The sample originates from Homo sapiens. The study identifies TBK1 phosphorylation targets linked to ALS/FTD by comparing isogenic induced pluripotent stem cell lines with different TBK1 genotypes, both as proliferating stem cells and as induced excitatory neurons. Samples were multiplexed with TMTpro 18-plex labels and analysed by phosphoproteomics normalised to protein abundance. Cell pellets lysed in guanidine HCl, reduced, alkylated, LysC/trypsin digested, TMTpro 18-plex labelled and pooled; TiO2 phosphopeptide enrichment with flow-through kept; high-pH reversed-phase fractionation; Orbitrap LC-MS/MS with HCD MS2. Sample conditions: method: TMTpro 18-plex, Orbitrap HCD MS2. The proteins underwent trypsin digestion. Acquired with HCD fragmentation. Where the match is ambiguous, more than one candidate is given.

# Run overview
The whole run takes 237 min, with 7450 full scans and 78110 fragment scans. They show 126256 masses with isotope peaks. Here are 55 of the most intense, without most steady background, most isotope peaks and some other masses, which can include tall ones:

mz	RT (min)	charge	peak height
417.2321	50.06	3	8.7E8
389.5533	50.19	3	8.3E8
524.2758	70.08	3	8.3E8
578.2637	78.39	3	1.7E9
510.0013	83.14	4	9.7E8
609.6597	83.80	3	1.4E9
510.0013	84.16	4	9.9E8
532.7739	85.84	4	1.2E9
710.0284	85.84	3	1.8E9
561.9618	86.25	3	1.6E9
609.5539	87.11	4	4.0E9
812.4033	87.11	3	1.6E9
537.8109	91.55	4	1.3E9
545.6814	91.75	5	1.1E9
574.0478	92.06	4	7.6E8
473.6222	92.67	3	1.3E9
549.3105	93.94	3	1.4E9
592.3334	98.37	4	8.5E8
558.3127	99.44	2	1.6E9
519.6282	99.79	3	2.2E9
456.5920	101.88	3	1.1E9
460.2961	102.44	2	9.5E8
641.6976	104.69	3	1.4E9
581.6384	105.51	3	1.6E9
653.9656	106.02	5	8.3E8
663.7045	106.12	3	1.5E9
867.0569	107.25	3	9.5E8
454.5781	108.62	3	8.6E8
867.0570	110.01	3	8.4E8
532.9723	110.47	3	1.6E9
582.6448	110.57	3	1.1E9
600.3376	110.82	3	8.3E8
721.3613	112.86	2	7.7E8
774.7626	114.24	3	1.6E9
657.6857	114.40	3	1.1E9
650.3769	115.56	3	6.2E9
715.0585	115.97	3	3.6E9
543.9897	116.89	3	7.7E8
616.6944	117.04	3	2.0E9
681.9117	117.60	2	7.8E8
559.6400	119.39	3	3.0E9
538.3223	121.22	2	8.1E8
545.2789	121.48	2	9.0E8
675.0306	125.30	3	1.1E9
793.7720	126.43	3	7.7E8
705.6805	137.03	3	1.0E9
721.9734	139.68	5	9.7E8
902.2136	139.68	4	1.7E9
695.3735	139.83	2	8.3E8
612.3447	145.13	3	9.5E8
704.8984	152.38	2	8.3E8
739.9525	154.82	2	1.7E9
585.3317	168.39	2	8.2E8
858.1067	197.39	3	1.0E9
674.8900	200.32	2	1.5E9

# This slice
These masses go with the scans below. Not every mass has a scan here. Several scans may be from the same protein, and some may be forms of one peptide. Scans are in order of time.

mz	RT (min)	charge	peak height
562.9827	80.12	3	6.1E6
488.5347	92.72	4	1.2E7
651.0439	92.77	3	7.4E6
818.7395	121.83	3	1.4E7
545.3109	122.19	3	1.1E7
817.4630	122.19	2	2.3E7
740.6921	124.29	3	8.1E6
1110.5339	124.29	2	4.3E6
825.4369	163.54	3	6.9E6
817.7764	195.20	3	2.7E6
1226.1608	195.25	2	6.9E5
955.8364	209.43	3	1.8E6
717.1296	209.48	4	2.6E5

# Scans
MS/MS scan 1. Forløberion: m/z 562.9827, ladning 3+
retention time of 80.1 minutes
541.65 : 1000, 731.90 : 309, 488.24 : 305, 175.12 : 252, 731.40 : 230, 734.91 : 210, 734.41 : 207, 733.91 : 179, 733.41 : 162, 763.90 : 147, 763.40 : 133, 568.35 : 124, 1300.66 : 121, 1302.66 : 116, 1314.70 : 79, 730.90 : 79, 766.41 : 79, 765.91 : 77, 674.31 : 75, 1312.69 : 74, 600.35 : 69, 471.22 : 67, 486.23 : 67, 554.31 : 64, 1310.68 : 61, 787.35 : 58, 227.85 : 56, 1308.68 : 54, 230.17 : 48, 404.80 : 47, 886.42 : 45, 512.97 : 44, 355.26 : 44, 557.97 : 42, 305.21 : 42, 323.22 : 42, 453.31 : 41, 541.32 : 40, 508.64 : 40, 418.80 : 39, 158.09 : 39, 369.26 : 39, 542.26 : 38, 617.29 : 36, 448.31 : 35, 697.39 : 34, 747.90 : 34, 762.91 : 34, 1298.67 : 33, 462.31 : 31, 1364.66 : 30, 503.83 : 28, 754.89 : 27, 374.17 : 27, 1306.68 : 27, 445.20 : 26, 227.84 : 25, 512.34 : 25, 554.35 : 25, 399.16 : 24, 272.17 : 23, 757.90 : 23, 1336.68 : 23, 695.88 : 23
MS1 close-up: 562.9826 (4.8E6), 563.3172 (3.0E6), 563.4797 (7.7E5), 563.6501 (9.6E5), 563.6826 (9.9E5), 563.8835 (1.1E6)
Ion assignments: 175.12 [y1 +R] | 488.24 [y4 +PSE] | 617.29 [y5 +E] | 369.26 [b1^2+ +(tmtpro)-K(tmtpro)] | 418.80 [b2^2+ +V] | 462.31 [b3^2+ +S] | 600.35 [b5^2+ +M(ox)E] | 158.09 [y1-NH3] | 374.17 [y3-NH3] | 471.22 [y4-NH3] | 787.35 [y7-CH4SO] | 886.42 [y8-CH4SO] | 453.31 [b3-H2O^2+] | 747.90 [b8-H2O^2+] | 541.65 [precursor-CH4SO^3+] | 305.21 [tag ion]
Interpretation: (tmtpro)-K(tmtpro)VSM(ox)EPSER [almost certain]
Protein: F-actin-uncapping protein LRRC16A (CARMIL1, Q5VZK9)

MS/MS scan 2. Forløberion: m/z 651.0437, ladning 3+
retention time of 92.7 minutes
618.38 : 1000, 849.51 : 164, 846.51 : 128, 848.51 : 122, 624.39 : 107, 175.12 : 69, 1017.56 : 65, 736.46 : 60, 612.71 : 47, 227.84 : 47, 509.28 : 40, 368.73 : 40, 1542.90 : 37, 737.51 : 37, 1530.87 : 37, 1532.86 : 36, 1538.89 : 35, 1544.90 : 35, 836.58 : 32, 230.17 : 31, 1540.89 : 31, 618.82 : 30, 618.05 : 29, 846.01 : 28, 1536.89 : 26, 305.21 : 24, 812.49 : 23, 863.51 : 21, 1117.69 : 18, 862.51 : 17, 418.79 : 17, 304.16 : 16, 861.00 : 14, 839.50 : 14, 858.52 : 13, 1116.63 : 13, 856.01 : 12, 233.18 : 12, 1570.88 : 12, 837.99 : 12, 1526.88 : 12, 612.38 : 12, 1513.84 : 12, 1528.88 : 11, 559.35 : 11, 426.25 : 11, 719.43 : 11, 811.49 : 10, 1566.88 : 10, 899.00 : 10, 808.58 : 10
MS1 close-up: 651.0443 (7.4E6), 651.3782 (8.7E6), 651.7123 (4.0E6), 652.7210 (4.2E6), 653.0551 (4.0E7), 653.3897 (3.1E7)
Ion assignments: 175.12 [y1 +R] | 304.16 [y2 +E] | 736.46 [y3 +K(tmtpro)] | 368.73 [y3^2+] | 426.25 [y4^2+ +D] | 737.51 [b1 +(tmtpro)-K(tmtpro)] | 836.58 [b2 +V] | 418.79 [b2^2+] | 719.43 [y3-NH3] | 1017.56 [y6-H3PO4] | 509.28 [y6-H3PO4^2+] | 1116.63 [y7-H3PO4] | 1117.69 [b5-H3PO4] | 559.35 [b5-H3PO4^2+] | 808.58 [a2] | 618.38 [precursor-H3PO4^3+] | 305.21 [tag ion]
Interpretation: (tmtpro)-K(tmtpro)VPS(ph)DK(tmtpro)ER [almost certain]
Protein: F-actin-uncapping protein LRRC16A (CARMIL1, Q5VZK9)

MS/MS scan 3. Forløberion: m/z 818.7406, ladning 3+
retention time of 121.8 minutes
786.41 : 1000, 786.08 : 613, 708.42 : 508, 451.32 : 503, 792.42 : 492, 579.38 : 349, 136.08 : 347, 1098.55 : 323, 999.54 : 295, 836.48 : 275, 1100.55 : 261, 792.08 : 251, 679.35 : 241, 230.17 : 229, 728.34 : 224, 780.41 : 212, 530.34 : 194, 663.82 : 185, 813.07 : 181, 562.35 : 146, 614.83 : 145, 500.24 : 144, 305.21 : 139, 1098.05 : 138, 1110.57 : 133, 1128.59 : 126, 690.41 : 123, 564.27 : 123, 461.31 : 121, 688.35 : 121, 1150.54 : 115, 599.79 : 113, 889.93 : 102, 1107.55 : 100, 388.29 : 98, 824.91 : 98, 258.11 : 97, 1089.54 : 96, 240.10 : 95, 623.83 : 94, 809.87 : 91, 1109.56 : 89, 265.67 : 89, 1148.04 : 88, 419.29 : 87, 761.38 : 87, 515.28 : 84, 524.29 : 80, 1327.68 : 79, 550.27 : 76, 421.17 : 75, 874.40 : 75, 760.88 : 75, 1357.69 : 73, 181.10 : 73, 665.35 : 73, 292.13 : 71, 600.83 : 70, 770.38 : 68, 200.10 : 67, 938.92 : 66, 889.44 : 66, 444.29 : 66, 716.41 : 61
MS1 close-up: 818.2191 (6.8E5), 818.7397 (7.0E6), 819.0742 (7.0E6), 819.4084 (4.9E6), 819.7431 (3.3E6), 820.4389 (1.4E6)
Ion assignments: 451.32 [y1 +K(tmtpro)] | 579.38 [y2 +Q] | 708.42 [y3 +E] | 836.48 [y4 +Q] | 999.54 [y5 +Y] | 1128.59 [y6 +E] | 1327.68 [y8 +AQ] | 461.31 [b1 +(tmtpro)-R] | 500.24 [b5^2+] | 564.27 [b6^2+ +Q] | 599.79 [b7^2+ +A] | 663.82 [b8^2+ +Q] | 728.34 [b9^2+ +E] | 809.87 [b10^2+ +Y] | 562.35 [y2-NH3] | 690.41 [y3-H2O] | 1110.57 [y6-H2O] | 530.34 [b2-H3PO4] | 265.67 [b2-H3PO4^2+] | 716.41 [b3-H3PO4] | 515.28 [b6-H3PO4^2+] | 614.83 [b8-H3PO4^2+] | 1357.69 [b9-H3PO4] | 679.35 [b9-H3PO4^2+] | 760.88 [b10-H3PO4^2+] | 824.91 [b11-H3PO4^2+] | 889.44 [b12-H3PO4^2+] | 786.08 [precursor-H3PO4^3+] | 813.07 [precursor-NH3^3+] | 200.10 [internal QA] | 240.10 [internal QE-H2O] | 258.11 [internal QE] | 292.13 [internal YQ] | 421.17 [internal QEY] | 136.08 [imm Y] | 305.21 [tag ion] | 761.38 [b10-H3PO4^2+ 13C] | 786.41 [precursor-H3PO4^3+ 13C] | 889.93 [b12-H3PO4^2+ 13C]
Interpretation: (tmtpro)-RS(ph)WGQQAQEYQEQK(tmtpro) [almost certain]
Protein: F-actin-uncapping protein LRRC16A (CARMIL1, Q5VZK9)

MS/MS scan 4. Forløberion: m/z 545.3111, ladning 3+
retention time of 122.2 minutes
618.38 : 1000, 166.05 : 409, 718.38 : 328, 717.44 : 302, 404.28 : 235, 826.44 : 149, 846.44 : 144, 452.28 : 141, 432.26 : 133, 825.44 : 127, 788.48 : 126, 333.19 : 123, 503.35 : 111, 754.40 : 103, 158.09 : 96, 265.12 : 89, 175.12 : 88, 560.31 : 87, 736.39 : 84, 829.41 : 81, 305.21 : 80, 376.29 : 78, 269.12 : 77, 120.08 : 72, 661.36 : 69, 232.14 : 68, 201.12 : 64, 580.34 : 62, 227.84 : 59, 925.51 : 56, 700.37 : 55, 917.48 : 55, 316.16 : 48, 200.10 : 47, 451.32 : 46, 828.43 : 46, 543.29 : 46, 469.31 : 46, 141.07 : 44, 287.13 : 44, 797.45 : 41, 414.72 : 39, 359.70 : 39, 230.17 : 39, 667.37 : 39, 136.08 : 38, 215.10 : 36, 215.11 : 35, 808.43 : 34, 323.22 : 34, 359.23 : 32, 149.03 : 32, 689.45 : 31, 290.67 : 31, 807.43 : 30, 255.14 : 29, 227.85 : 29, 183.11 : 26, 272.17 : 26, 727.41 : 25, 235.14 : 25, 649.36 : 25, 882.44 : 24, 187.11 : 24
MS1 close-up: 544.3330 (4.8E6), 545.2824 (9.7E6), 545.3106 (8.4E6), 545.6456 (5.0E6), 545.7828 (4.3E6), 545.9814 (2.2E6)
Ion assignments: 175.12 [y1 +R] | 232.14 [y2 +G] | 333.19 [y3 +T] | 432.26 [y4 +V] | 560.31 [y5 +Q] | 661.36 [y6 +T] | 718.38 [y7 +G] | 359.70 [y7^2+] | 846.44 [y8 +Q] | 917.48 [y9 +A] | 404.28 [b1 +(tmtpro)-V] | 503.35 [b2 +V] | 618.38 [b3 +D] | 717.44 [b4 +V] | 788.48 [b5 +A] | 158.09 [y1-NH3] | 215.11 [y2-NH3] | 316.16 [y3-NH3] | 543.29 [y5-NH3] | 700.37 [y7-H2O] | 828.43 [y8-H2O] | 829.41 [y8-NH3] | 414.72 [y8-H2O^2+] | 376.29 [a1] | 689.45 [a4] | 183.11 [internal VT-H2O] | 187.11 [internal VD-CO] | 200.10 [internal AQ] | 201.12 [internal VT] | 215.10 [internal VD] | 269.12 [internal QGT-H2O] | 287.13 [internal QGT] | 305.21 [tag ion]
Interpretation: (tmtpro)-VVDVAQGTQVTGR [almost certain]
Protein: Proliferation-associated protein 2G4 (PA2G4, Q9UQ80)

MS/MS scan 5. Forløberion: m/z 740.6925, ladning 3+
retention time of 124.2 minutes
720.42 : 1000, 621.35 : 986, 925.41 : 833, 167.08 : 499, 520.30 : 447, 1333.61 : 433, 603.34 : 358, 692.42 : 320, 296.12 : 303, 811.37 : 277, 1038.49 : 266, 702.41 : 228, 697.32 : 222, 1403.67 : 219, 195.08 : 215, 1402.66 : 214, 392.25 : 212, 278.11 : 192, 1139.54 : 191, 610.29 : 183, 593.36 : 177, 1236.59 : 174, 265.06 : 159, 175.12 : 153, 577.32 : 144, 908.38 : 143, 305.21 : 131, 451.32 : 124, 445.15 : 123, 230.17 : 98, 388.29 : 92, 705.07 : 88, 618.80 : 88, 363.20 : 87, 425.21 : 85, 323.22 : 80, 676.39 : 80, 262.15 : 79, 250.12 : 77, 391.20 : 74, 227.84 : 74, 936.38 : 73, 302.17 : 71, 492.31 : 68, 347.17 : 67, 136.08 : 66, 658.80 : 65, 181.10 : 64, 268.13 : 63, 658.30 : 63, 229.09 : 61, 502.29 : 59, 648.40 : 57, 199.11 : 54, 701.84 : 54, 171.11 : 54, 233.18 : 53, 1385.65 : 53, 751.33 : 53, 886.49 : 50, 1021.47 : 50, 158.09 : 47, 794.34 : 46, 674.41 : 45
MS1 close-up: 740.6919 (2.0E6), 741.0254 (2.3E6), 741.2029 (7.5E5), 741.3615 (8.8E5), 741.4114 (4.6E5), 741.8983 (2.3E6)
Ion assignments: 175.12 [y1 +R] | 262.15 [y2 +S] | 425.21 [y3 +Y] | 610.29 [y5 +GQ] | 697.32 [y6 +S] | 811.37 [y7 +N] | 925.41 [y8 +N] | 1038.49 [y9 +I] | 1139.54 [y10 +T] | 1236.59 [y11 +P] | 618.80 [y11^2+] | 392.25 [b1 +(tmtpro)-S] | 520.30 [b2 +Q] | 621.35 [b3 +T] | 720.42 [b4 +V] | 158.09 [y1-NH3] | 794.34 [y7-NH3] | 908.38 [y8-NH3] | 1021.47 [y9-NH3] | 1402.66 [y13-H3PO4] | 701.84 [y13-H3PO4^2+] | 502.29 [b2-H2O] | 603.34 [b3-H2O] | 702.41 [b4-H2O] | 886.49 [b6-H3PO4] | 492.31 [a2] | 593.36 [a3] | 692.42 [a4] | 171.11 [internal PT-CO] | 181.10 [internal PT-H2O] | 199.11 [internal PT] | 229.09 [internal NN] | 265.06 [internal PS(ph)] | 136.08 [imm Y] | 305.21 [tag ion] | 1403.67 [y13-H3PO4 13C]
Interpretation: (tmtpro)-SQTVPS(ph)PTINNSGQYSR [almost certain]
Protein: Chromodomain-helicase-DNA-binding protein 7 (CHD7, Q9P2D1)

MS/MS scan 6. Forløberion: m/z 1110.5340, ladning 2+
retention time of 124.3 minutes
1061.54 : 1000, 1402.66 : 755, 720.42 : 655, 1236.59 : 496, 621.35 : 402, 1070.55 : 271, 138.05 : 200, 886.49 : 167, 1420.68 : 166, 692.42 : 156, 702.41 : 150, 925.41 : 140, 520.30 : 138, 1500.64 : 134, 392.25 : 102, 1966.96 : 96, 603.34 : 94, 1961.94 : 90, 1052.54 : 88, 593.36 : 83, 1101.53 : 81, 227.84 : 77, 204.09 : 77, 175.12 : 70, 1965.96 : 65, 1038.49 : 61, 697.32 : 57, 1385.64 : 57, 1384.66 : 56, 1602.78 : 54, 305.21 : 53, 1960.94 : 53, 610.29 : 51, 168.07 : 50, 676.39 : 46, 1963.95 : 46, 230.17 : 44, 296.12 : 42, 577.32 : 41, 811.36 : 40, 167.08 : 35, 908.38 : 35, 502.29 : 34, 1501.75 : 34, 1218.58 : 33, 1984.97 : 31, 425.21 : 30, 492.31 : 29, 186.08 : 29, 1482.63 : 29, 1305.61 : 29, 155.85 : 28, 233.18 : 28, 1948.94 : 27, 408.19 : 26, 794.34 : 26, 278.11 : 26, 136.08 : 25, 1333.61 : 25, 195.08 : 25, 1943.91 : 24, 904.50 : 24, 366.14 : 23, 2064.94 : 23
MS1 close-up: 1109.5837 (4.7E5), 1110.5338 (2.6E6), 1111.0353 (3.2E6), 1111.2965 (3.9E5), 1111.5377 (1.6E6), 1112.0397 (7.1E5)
The same neutral mass as scan 5, at another charge and at about the same time. The peaks in common include that scan's y1, y3, y5, y6, y7, y8, y9 and y11.
Ion assignments: 175.12 [y1 +R] | 425.21 [y3 +YS] | 610.29 [y5 +GQ] | 697.32 [y6 +S] | 811.36 [y7 +N] | 925.41 [y8 +N] | 1038.49 [y9 +I] | 1236.59 [y11 +PT] | 1500.64 [y13 +PS(ph)] | 392.25 [b1 +(tmtpro)-S] | 520.30 [b2 +Q] | 621.35 [b3 +T] | 720.42 [b4 +V] | 408.19 [y3-NH3] | 794.34 [y7-NH3] | 908.38 [y8-NH3] | 1218.58 [y11-H2O] | 1305.61 [y12-H3PO4] | 1402.66 [y13-H3PO4] | 1482.63 [y13-H2O] | 1501.75 [y14-H3PO4] | 1602.78 [y15-H3PO4] | 502.29 [b2-H2O] | 603.34 [b3-H2O] | 702.41 [b4-H2O] | 886.49 [b6-H3PO4] | 492.31 [a2] | 593.36 [a3] | 692.42 [a4] | 1061.54 [precursor-H3PO4^2+] | 1101.53 [precursor-H2O^2+] | 136.08 [imm Y] | 305.21 [tag ion]
Interpretation: (tmtpro)-SQTVPS(ph)PTINNSGQYSR [highly likely]
Protein: Chromodomain-helicase-DNA-binding protein 7 (CHD7, Q9P2D1)

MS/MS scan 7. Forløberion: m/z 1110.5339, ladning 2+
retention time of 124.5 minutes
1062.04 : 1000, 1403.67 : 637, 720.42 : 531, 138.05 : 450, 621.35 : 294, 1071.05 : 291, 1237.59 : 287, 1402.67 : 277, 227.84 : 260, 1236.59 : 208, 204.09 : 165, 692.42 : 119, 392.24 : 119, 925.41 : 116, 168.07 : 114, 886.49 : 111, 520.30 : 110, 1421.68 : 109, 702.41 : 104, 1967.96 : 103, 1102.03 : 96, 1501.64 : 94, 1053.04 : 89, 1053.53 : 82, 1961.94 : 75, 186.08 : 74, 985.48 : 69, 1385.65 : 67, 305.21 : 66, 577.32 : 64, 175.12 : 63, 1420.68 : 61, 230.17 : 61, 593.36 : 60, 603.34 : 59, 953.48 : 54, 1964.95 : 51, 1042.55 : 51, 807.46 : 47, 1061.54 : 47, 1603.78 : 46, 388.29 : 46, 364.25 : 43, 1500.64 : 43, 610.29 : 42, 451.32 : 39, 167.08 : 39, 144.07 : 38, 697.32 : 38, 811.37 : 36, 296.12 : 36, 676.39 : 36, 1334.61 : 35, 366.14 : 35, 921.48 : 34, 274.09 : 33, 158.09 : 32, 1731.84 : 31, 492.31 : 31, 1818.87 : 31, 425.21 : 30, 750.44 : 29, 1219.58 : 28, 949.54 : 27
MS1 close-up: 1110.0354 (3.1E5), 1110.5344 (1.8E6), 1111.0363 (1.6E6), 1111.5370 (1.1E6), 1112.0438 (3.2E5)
The same precursor as scan 6 and at about the same time. The peaks in common include that scan's y1, y3, y5, y6, y7, y8, y11 and y13.
Ion assignments: 175.12 [y1 +R] | 425.21 [y3 +YS] | 610.29 [y5 +GQ] | 697.32 [y6 +S] | 811.37 [y7 +N] | 925.41 [y8 +N] | 1236.59 [y11 +PTI] | 1500.64 [y13 +PS(ph)] | 392.24 [b1 +(tmtpro)-S] | 520.30 [b2 +Q] | 621.35 [b3 +T] | 720.42 [b4 +V] | 158.09 [y1-NH3] | 1402.67 [y13-H3PO4] | 603.34 [b3-H2O] | 702.41 [b4-H2O] | 886.49 [b6-H3PO4] | 364.25 [a1] | 492.31 [a2] | 593.36 [a3] | 692.42 [a4] | 1061.54 [precursor-H3PO4^2+] | 1102.03 [precursor-NH3^2+] | 305.21 [tag ion] | 1237.59 [y11 13C]
Interpretation: (tmtpro)-SQTVPS(ph)PTINNSGQYSR [almost certain]
Protein: Chromodomain-helicase-DNA-binding protein 7 (CHD7, Q9P2D1)

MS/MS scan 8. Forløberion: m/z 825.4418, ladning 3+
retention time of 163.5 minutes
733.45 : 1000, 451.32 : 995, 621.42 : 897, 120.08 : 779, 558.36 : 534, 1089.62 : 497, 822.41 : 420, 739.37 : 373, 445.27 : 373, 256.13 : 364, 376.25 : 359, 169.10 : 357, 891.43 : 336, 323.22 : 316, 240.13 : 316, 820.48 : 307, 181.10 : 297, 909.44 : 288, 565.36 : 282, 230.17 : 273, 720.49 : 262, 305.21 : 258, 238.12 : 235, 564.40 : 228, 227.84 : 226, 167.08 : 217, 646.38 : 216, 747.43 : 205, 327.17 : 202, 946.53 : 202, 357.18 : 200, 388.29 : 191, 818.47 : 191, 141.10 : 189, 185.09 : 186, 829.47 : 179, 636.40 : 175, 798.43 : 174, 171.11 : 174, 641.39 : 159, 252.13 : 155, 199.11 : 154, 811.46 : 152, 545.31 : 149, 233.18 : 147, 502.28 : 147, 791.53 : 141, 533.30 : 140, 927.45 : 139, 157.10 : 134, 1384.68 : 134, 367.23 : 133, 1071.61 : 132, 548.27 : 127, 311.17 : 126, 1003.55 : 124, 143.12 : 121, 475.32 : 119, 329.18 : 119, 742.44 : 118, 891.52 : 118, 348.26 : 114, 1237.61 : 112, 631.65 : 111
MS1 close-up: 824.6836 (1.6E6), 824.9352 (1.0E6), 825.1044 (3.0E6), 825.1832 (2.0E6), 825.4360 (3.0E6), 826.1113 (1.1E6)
Ion assignments: 451.32 [y1 +K(tmtpro)] | 798.43 [y4 +AM(ox)E] | 533.30 [b2 +(tmtpro)-NN] | 646.38 [b3 +I] | 747.43 [b4 +T] | 818.47 [b5 +A] | 946.53 [b6 +Q] | 1003.55 [b7 +G] | 120.08 [imm F] | 305.21 [tag ion]
Interpretation: (tmtpro)-NNITAQGFQDIAVAM(ox)EK(tmtpro) [almost certain]
Protein: F-actin-uncapping protein LRRC16A (CARMIL1, Q5VZK9)

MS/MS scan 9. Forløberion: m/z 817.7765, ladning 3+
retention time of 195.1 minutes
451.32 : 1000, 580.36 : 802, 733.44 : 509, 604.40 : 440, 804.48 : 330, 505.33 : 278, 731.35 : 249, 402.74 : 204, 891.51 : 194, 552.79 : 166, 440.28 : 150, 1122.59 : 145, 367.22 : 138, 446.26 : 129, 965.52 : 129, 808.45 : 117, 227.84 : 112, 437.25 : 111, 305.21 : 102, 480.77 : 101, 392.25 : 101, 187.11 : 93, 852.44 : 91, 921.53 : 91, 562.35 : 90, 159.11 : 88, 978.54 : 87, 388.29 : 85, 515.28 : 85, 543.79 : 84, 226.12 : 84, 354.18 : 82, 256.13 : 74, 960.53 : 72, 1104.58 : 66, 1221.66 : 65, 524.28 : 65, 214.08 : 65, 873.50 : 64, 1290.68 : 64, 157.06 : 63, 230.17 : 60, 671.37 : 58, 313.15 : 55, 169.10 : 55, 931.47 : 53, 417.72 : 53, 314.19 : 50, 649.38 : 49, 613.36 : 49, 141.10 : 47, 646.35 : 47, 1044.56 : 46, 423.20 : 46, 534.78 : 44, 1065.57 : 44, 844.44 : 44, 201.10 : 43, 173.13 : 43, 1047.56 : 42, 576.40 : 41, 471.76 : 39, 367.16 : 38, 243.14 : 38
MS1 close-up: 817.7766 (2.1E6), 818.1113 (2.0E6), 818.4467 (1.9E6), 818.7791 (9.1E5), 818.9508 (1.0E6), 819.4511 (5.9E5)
Ion assignments: 451.32 [y1 +K(tmtpro)] | 580.36 [y2 +E] | 731.35 [y3 +C(triox)] | 844.44 [y4 +L] | 931.47 [y5 +S] | 1044.56 [y6 +L] | 392.25 [b1 +(tmtpro)-S] | 505.33 [b2 +L] | 604.40 [b3 +V] | 733.44 [b4 +E] | 804.48 [b5 +A] | 891.51 [b6 +S] | 978.54 [b7 +S] | 1065.57 [b8 +S] | 1122.59 [b9 +G] | 1221.66 [b10 +V] | 562.35 [y2-H2O] | 873.50 [b6-H2O] | 960.53 [b7-H2O] | 1047.56 [b8-H2O] | 1104.58 [b9-H2O] | 1290.68 [b11-H2O] | 576.40 [a3] | 159.11 [internal VS-CO] | 169.10 [internal VS-H2O] | 187.11 [internal VS] | 305.21 [tag ion]
Interpretation: (tmtpro)-SLVEASSSGVSVLSLC(triox)EK(tmtpro) [highly likely]
Protein: Proliferation-associated protein 2G4 (PA2G4, Q9UQ80)

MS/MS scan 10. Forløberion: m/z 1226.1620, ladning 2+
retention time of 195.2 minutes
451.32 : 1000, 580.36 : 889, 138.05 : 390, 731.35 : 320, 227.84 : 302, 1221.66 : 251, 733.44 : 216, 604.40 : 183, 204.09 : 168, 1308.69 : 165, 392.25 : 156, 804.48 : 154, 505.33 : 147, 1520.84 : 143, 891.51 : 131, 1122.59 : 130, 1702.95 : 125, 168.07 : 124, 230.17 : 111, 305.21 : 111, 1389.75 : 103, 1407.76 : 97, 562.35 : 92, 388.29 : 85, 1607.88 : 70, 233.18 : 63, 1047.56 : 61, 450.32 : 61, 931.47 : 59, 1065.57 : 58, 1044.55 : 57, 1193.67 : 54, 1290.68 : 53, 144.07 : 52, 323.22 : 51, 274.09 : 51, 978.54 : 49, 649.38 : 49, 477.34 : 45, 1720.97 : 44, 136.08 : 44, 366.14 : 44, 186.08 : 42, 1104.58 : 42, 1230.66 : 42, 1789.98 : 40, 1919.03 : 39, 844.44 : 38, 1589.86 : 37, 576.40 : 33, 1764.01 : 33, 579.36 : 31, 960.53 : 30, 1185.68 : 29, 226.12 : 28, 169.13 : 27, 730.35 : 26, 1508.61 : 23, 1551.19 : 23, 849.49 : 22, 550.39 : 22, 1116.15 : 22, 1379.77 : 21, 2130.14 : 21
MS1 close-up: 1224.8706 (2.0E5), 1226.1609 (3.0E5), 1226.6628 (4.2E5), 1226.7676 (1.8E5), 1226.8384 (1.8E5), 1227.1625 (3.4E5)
The same neutral mass as scan 9, at another charge and at about the same time. Shared peaks include that scan's b9, b10, y1, y2, y3, y4, y5 and y6.
Ion assignments: 451.32 [y1 +K(tmtpro)] | 580.36 [y2 +E] | 731.35 [y3 +C(triox)] | 844.44 [y4 +L] | 931.47 [y5 +S] | 1044.55 [y6 +L] | 1230.66 [y8 +SV] | 392.25 [b1 +(tmtpro)-S] | 505.33 [b2 +L] | 604.40 [b3 +V] | 733.44 [b4 +E] | 804.48 [b5 +A] | 891.51 [b6 +S] | 978.54 [b7 +S] | 1065.57 [b8 +S] | 1122.59 [b9 +G] | 1221.66 [b10 +V] | 1308.69 [b11 +S] | 1407.76 [b12 +V] | 1520.84 [b13 +L] | 1607.88 [b14 +S] | 1720.97 [b15 +L] | 562.35 [y2-H2O] | 960.53 [b7-H2O] | 1047.56 [b8-H2O] | 1104.58 [b9-H2O] | 1290.68 [b11-H2O] | 1389.75 [b12-H2O] | 1589.86 [b14-H2O] | 1702.95 [b15-H2O] | 477.34 [a2] | 576.40 [a3] | 1193.67 [a10] | 1379.77 [a12] | 305.21 [tag ion]
Interpretation: (tmtpro)-SLVEASSSGVSVLSLC(triox)EK(tmtpro) [highly likely]
Protein: Proliferation-associated protein 2G4 (PA2G4, Q9UQ80)

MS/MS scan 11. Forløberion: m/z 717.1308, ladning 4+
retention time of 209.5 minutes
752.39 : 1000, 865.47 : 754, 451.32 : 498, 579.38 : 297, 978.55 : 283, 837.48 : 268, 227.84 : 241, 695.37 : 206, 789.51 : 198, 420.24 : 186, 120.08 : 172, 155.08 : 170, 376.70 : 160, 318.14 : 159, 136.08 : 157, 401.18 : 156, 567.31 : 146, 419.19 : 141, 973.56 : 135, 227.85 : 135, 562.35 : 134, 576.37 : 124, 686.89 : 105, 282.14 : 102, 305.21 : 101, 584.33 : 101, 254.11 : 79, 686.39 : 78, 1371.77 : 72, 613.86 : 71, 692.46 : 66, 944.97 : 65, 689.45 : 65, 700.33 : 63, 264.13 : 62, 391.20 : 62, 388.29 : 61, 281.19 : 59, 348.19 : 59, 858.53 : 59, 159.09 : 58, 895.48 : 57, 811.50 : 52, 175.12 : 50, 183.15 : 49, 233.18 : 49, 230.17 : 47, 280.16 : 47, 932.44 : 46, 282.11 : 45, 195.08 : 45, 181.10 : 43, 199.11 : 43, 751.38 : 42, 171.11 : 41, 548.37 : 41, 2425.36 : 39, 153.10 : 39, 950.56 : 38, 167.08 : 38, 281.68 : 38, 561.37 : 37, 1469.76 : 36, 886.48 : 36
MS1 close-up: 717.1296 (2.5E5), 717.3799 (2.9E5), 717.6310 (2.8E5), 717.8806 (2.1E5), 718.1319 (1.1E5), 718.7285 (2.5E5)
Ion assignments: 451.32 [y1 +K(tmtpro)] | 579.38 [y2 +Q] | 692.46 [y3 +L] | 789.51 [y4 +P] | 1469.76 [y10] | 420.24 [b1 +(tmtpro)-D] | 567.31 [b2 +F] | 695.37 [b3 +Q] | 752.39 [b4 +G] | 865.47 [b5 +L] | 978.55 [b6 +I] | 561.37 [y2-H2O] | 562.35 [y2-NH3] | 281.68 [y2-NH3^2+] | 858.53 [y5-H3PO4] | 973.56 [y6-H3PO4] | 1371.77 [y10-H3PO4] | 686.39 [y10-H3PO4^2+] | 895.48 [y14-H3PO4^2+] | 837.48 [a5] | 950.56 [a6] | 155.08 [internal PG] | 171.11 [internal GL] | 181.10 [internal TP-H2O] | 199.11 [internal TP] | 318.14 [internal PGY] | 419.19 [internal PGYT] | 120.08 [imm F] | 136.08 [imm Y] | 305.21 [tag ion] | 686.89 [y10-H3PO4^2+ 13C]
Interpretation: (tmtpro)-DFQGLIPGYTPTTVDS(ph)PLQK(tmtpro) [almost certain]
Protein: Chromodomain-helicase-DNA-binding protein 7 (CHD7, Q9P2D1)

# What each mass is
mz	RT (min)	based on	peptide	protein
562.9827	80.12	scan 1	(tmtpro)-K(tmtpro)VSM(ox)EPSER	CARMIL1
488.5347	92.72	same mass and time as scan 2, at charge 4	(tmtpro)-K(tmtpro)VPS(ph)DK(tmtpro)ER	CARMIL1
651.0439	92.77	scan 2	(tmtpro)-K(tmtpro)VPS(ph)DK(tmtpro)ER	CARMIL1
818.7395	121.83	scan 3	(tmtpro)-RS(ph)WGQQAQEYQEQK(tmtpro)	CARMIL1
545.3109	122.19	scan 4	(tmtpro)-VVDVAQGTQVTGR	PA2G4
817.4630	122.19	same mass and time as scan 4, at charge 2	(tmtpro)-VVDVAQGTQVTGR	PA2G4
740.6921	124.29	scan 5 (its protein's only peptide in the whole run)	(tmtpro)-SQTVPS(ph)PTINNSGQYSR	CHD7 (rests on one peptide)
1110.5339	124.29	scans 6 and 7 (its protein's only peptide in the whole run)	(tmtpro)-SQTVPS(ph)PTINNSGQYSR	CHD7 (rests on one peptide)
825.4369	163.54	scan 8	(tmtpro)-NNITAQGFQDIAVAM(ox)EK(tmtpro)	CARMIL1
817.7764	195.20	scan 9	(tmtpro)-SLVEASSSGVSVLSLC(triox)EK(tmtpro)	PA2G4
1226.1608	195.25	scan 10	(tmtpro)-SLVEASSSGVSVLSLC(triox)EK(tmtpro)	PA2G4
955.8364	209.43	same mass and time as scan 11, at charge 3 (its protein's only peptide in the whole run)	(tmtpro)-DFQGLIPGYTPTTVDS(ph)PLQK(tmtpro)	CHD7 (rests on one peptide)
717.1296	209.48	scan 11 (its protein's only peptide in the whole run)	(tmtpro)-DFQGLIPGYTPTTVDS(ph)PLQK(tmtpro)	CHD7 (rests on one peptide)

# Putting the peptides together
- Scans 1, 2, 3 and 8: 4 peptides of F-actin-uncapping protein LRRC16A (CARMIL1, Q5VZK9). These scans cover residues 129-137, 609-625, 1303-1310 and 1330-1343 of its 1371 residues.
- Scans 4, 9 and 10: 2 peptides of Proliferation-associated protein 2G4 (PA2G4, Q9UQ80). These scans cover residues 34-51 and 126-138 of its 394 residues.
- Scans 5, 6, 7 and 11: 2 peptides of Chromodomain-helicase-DNA-binding protein 7 (CHD7, Q9P2D1). These scans cover residues 296-312 and 2341-2360 of its 2997 residues.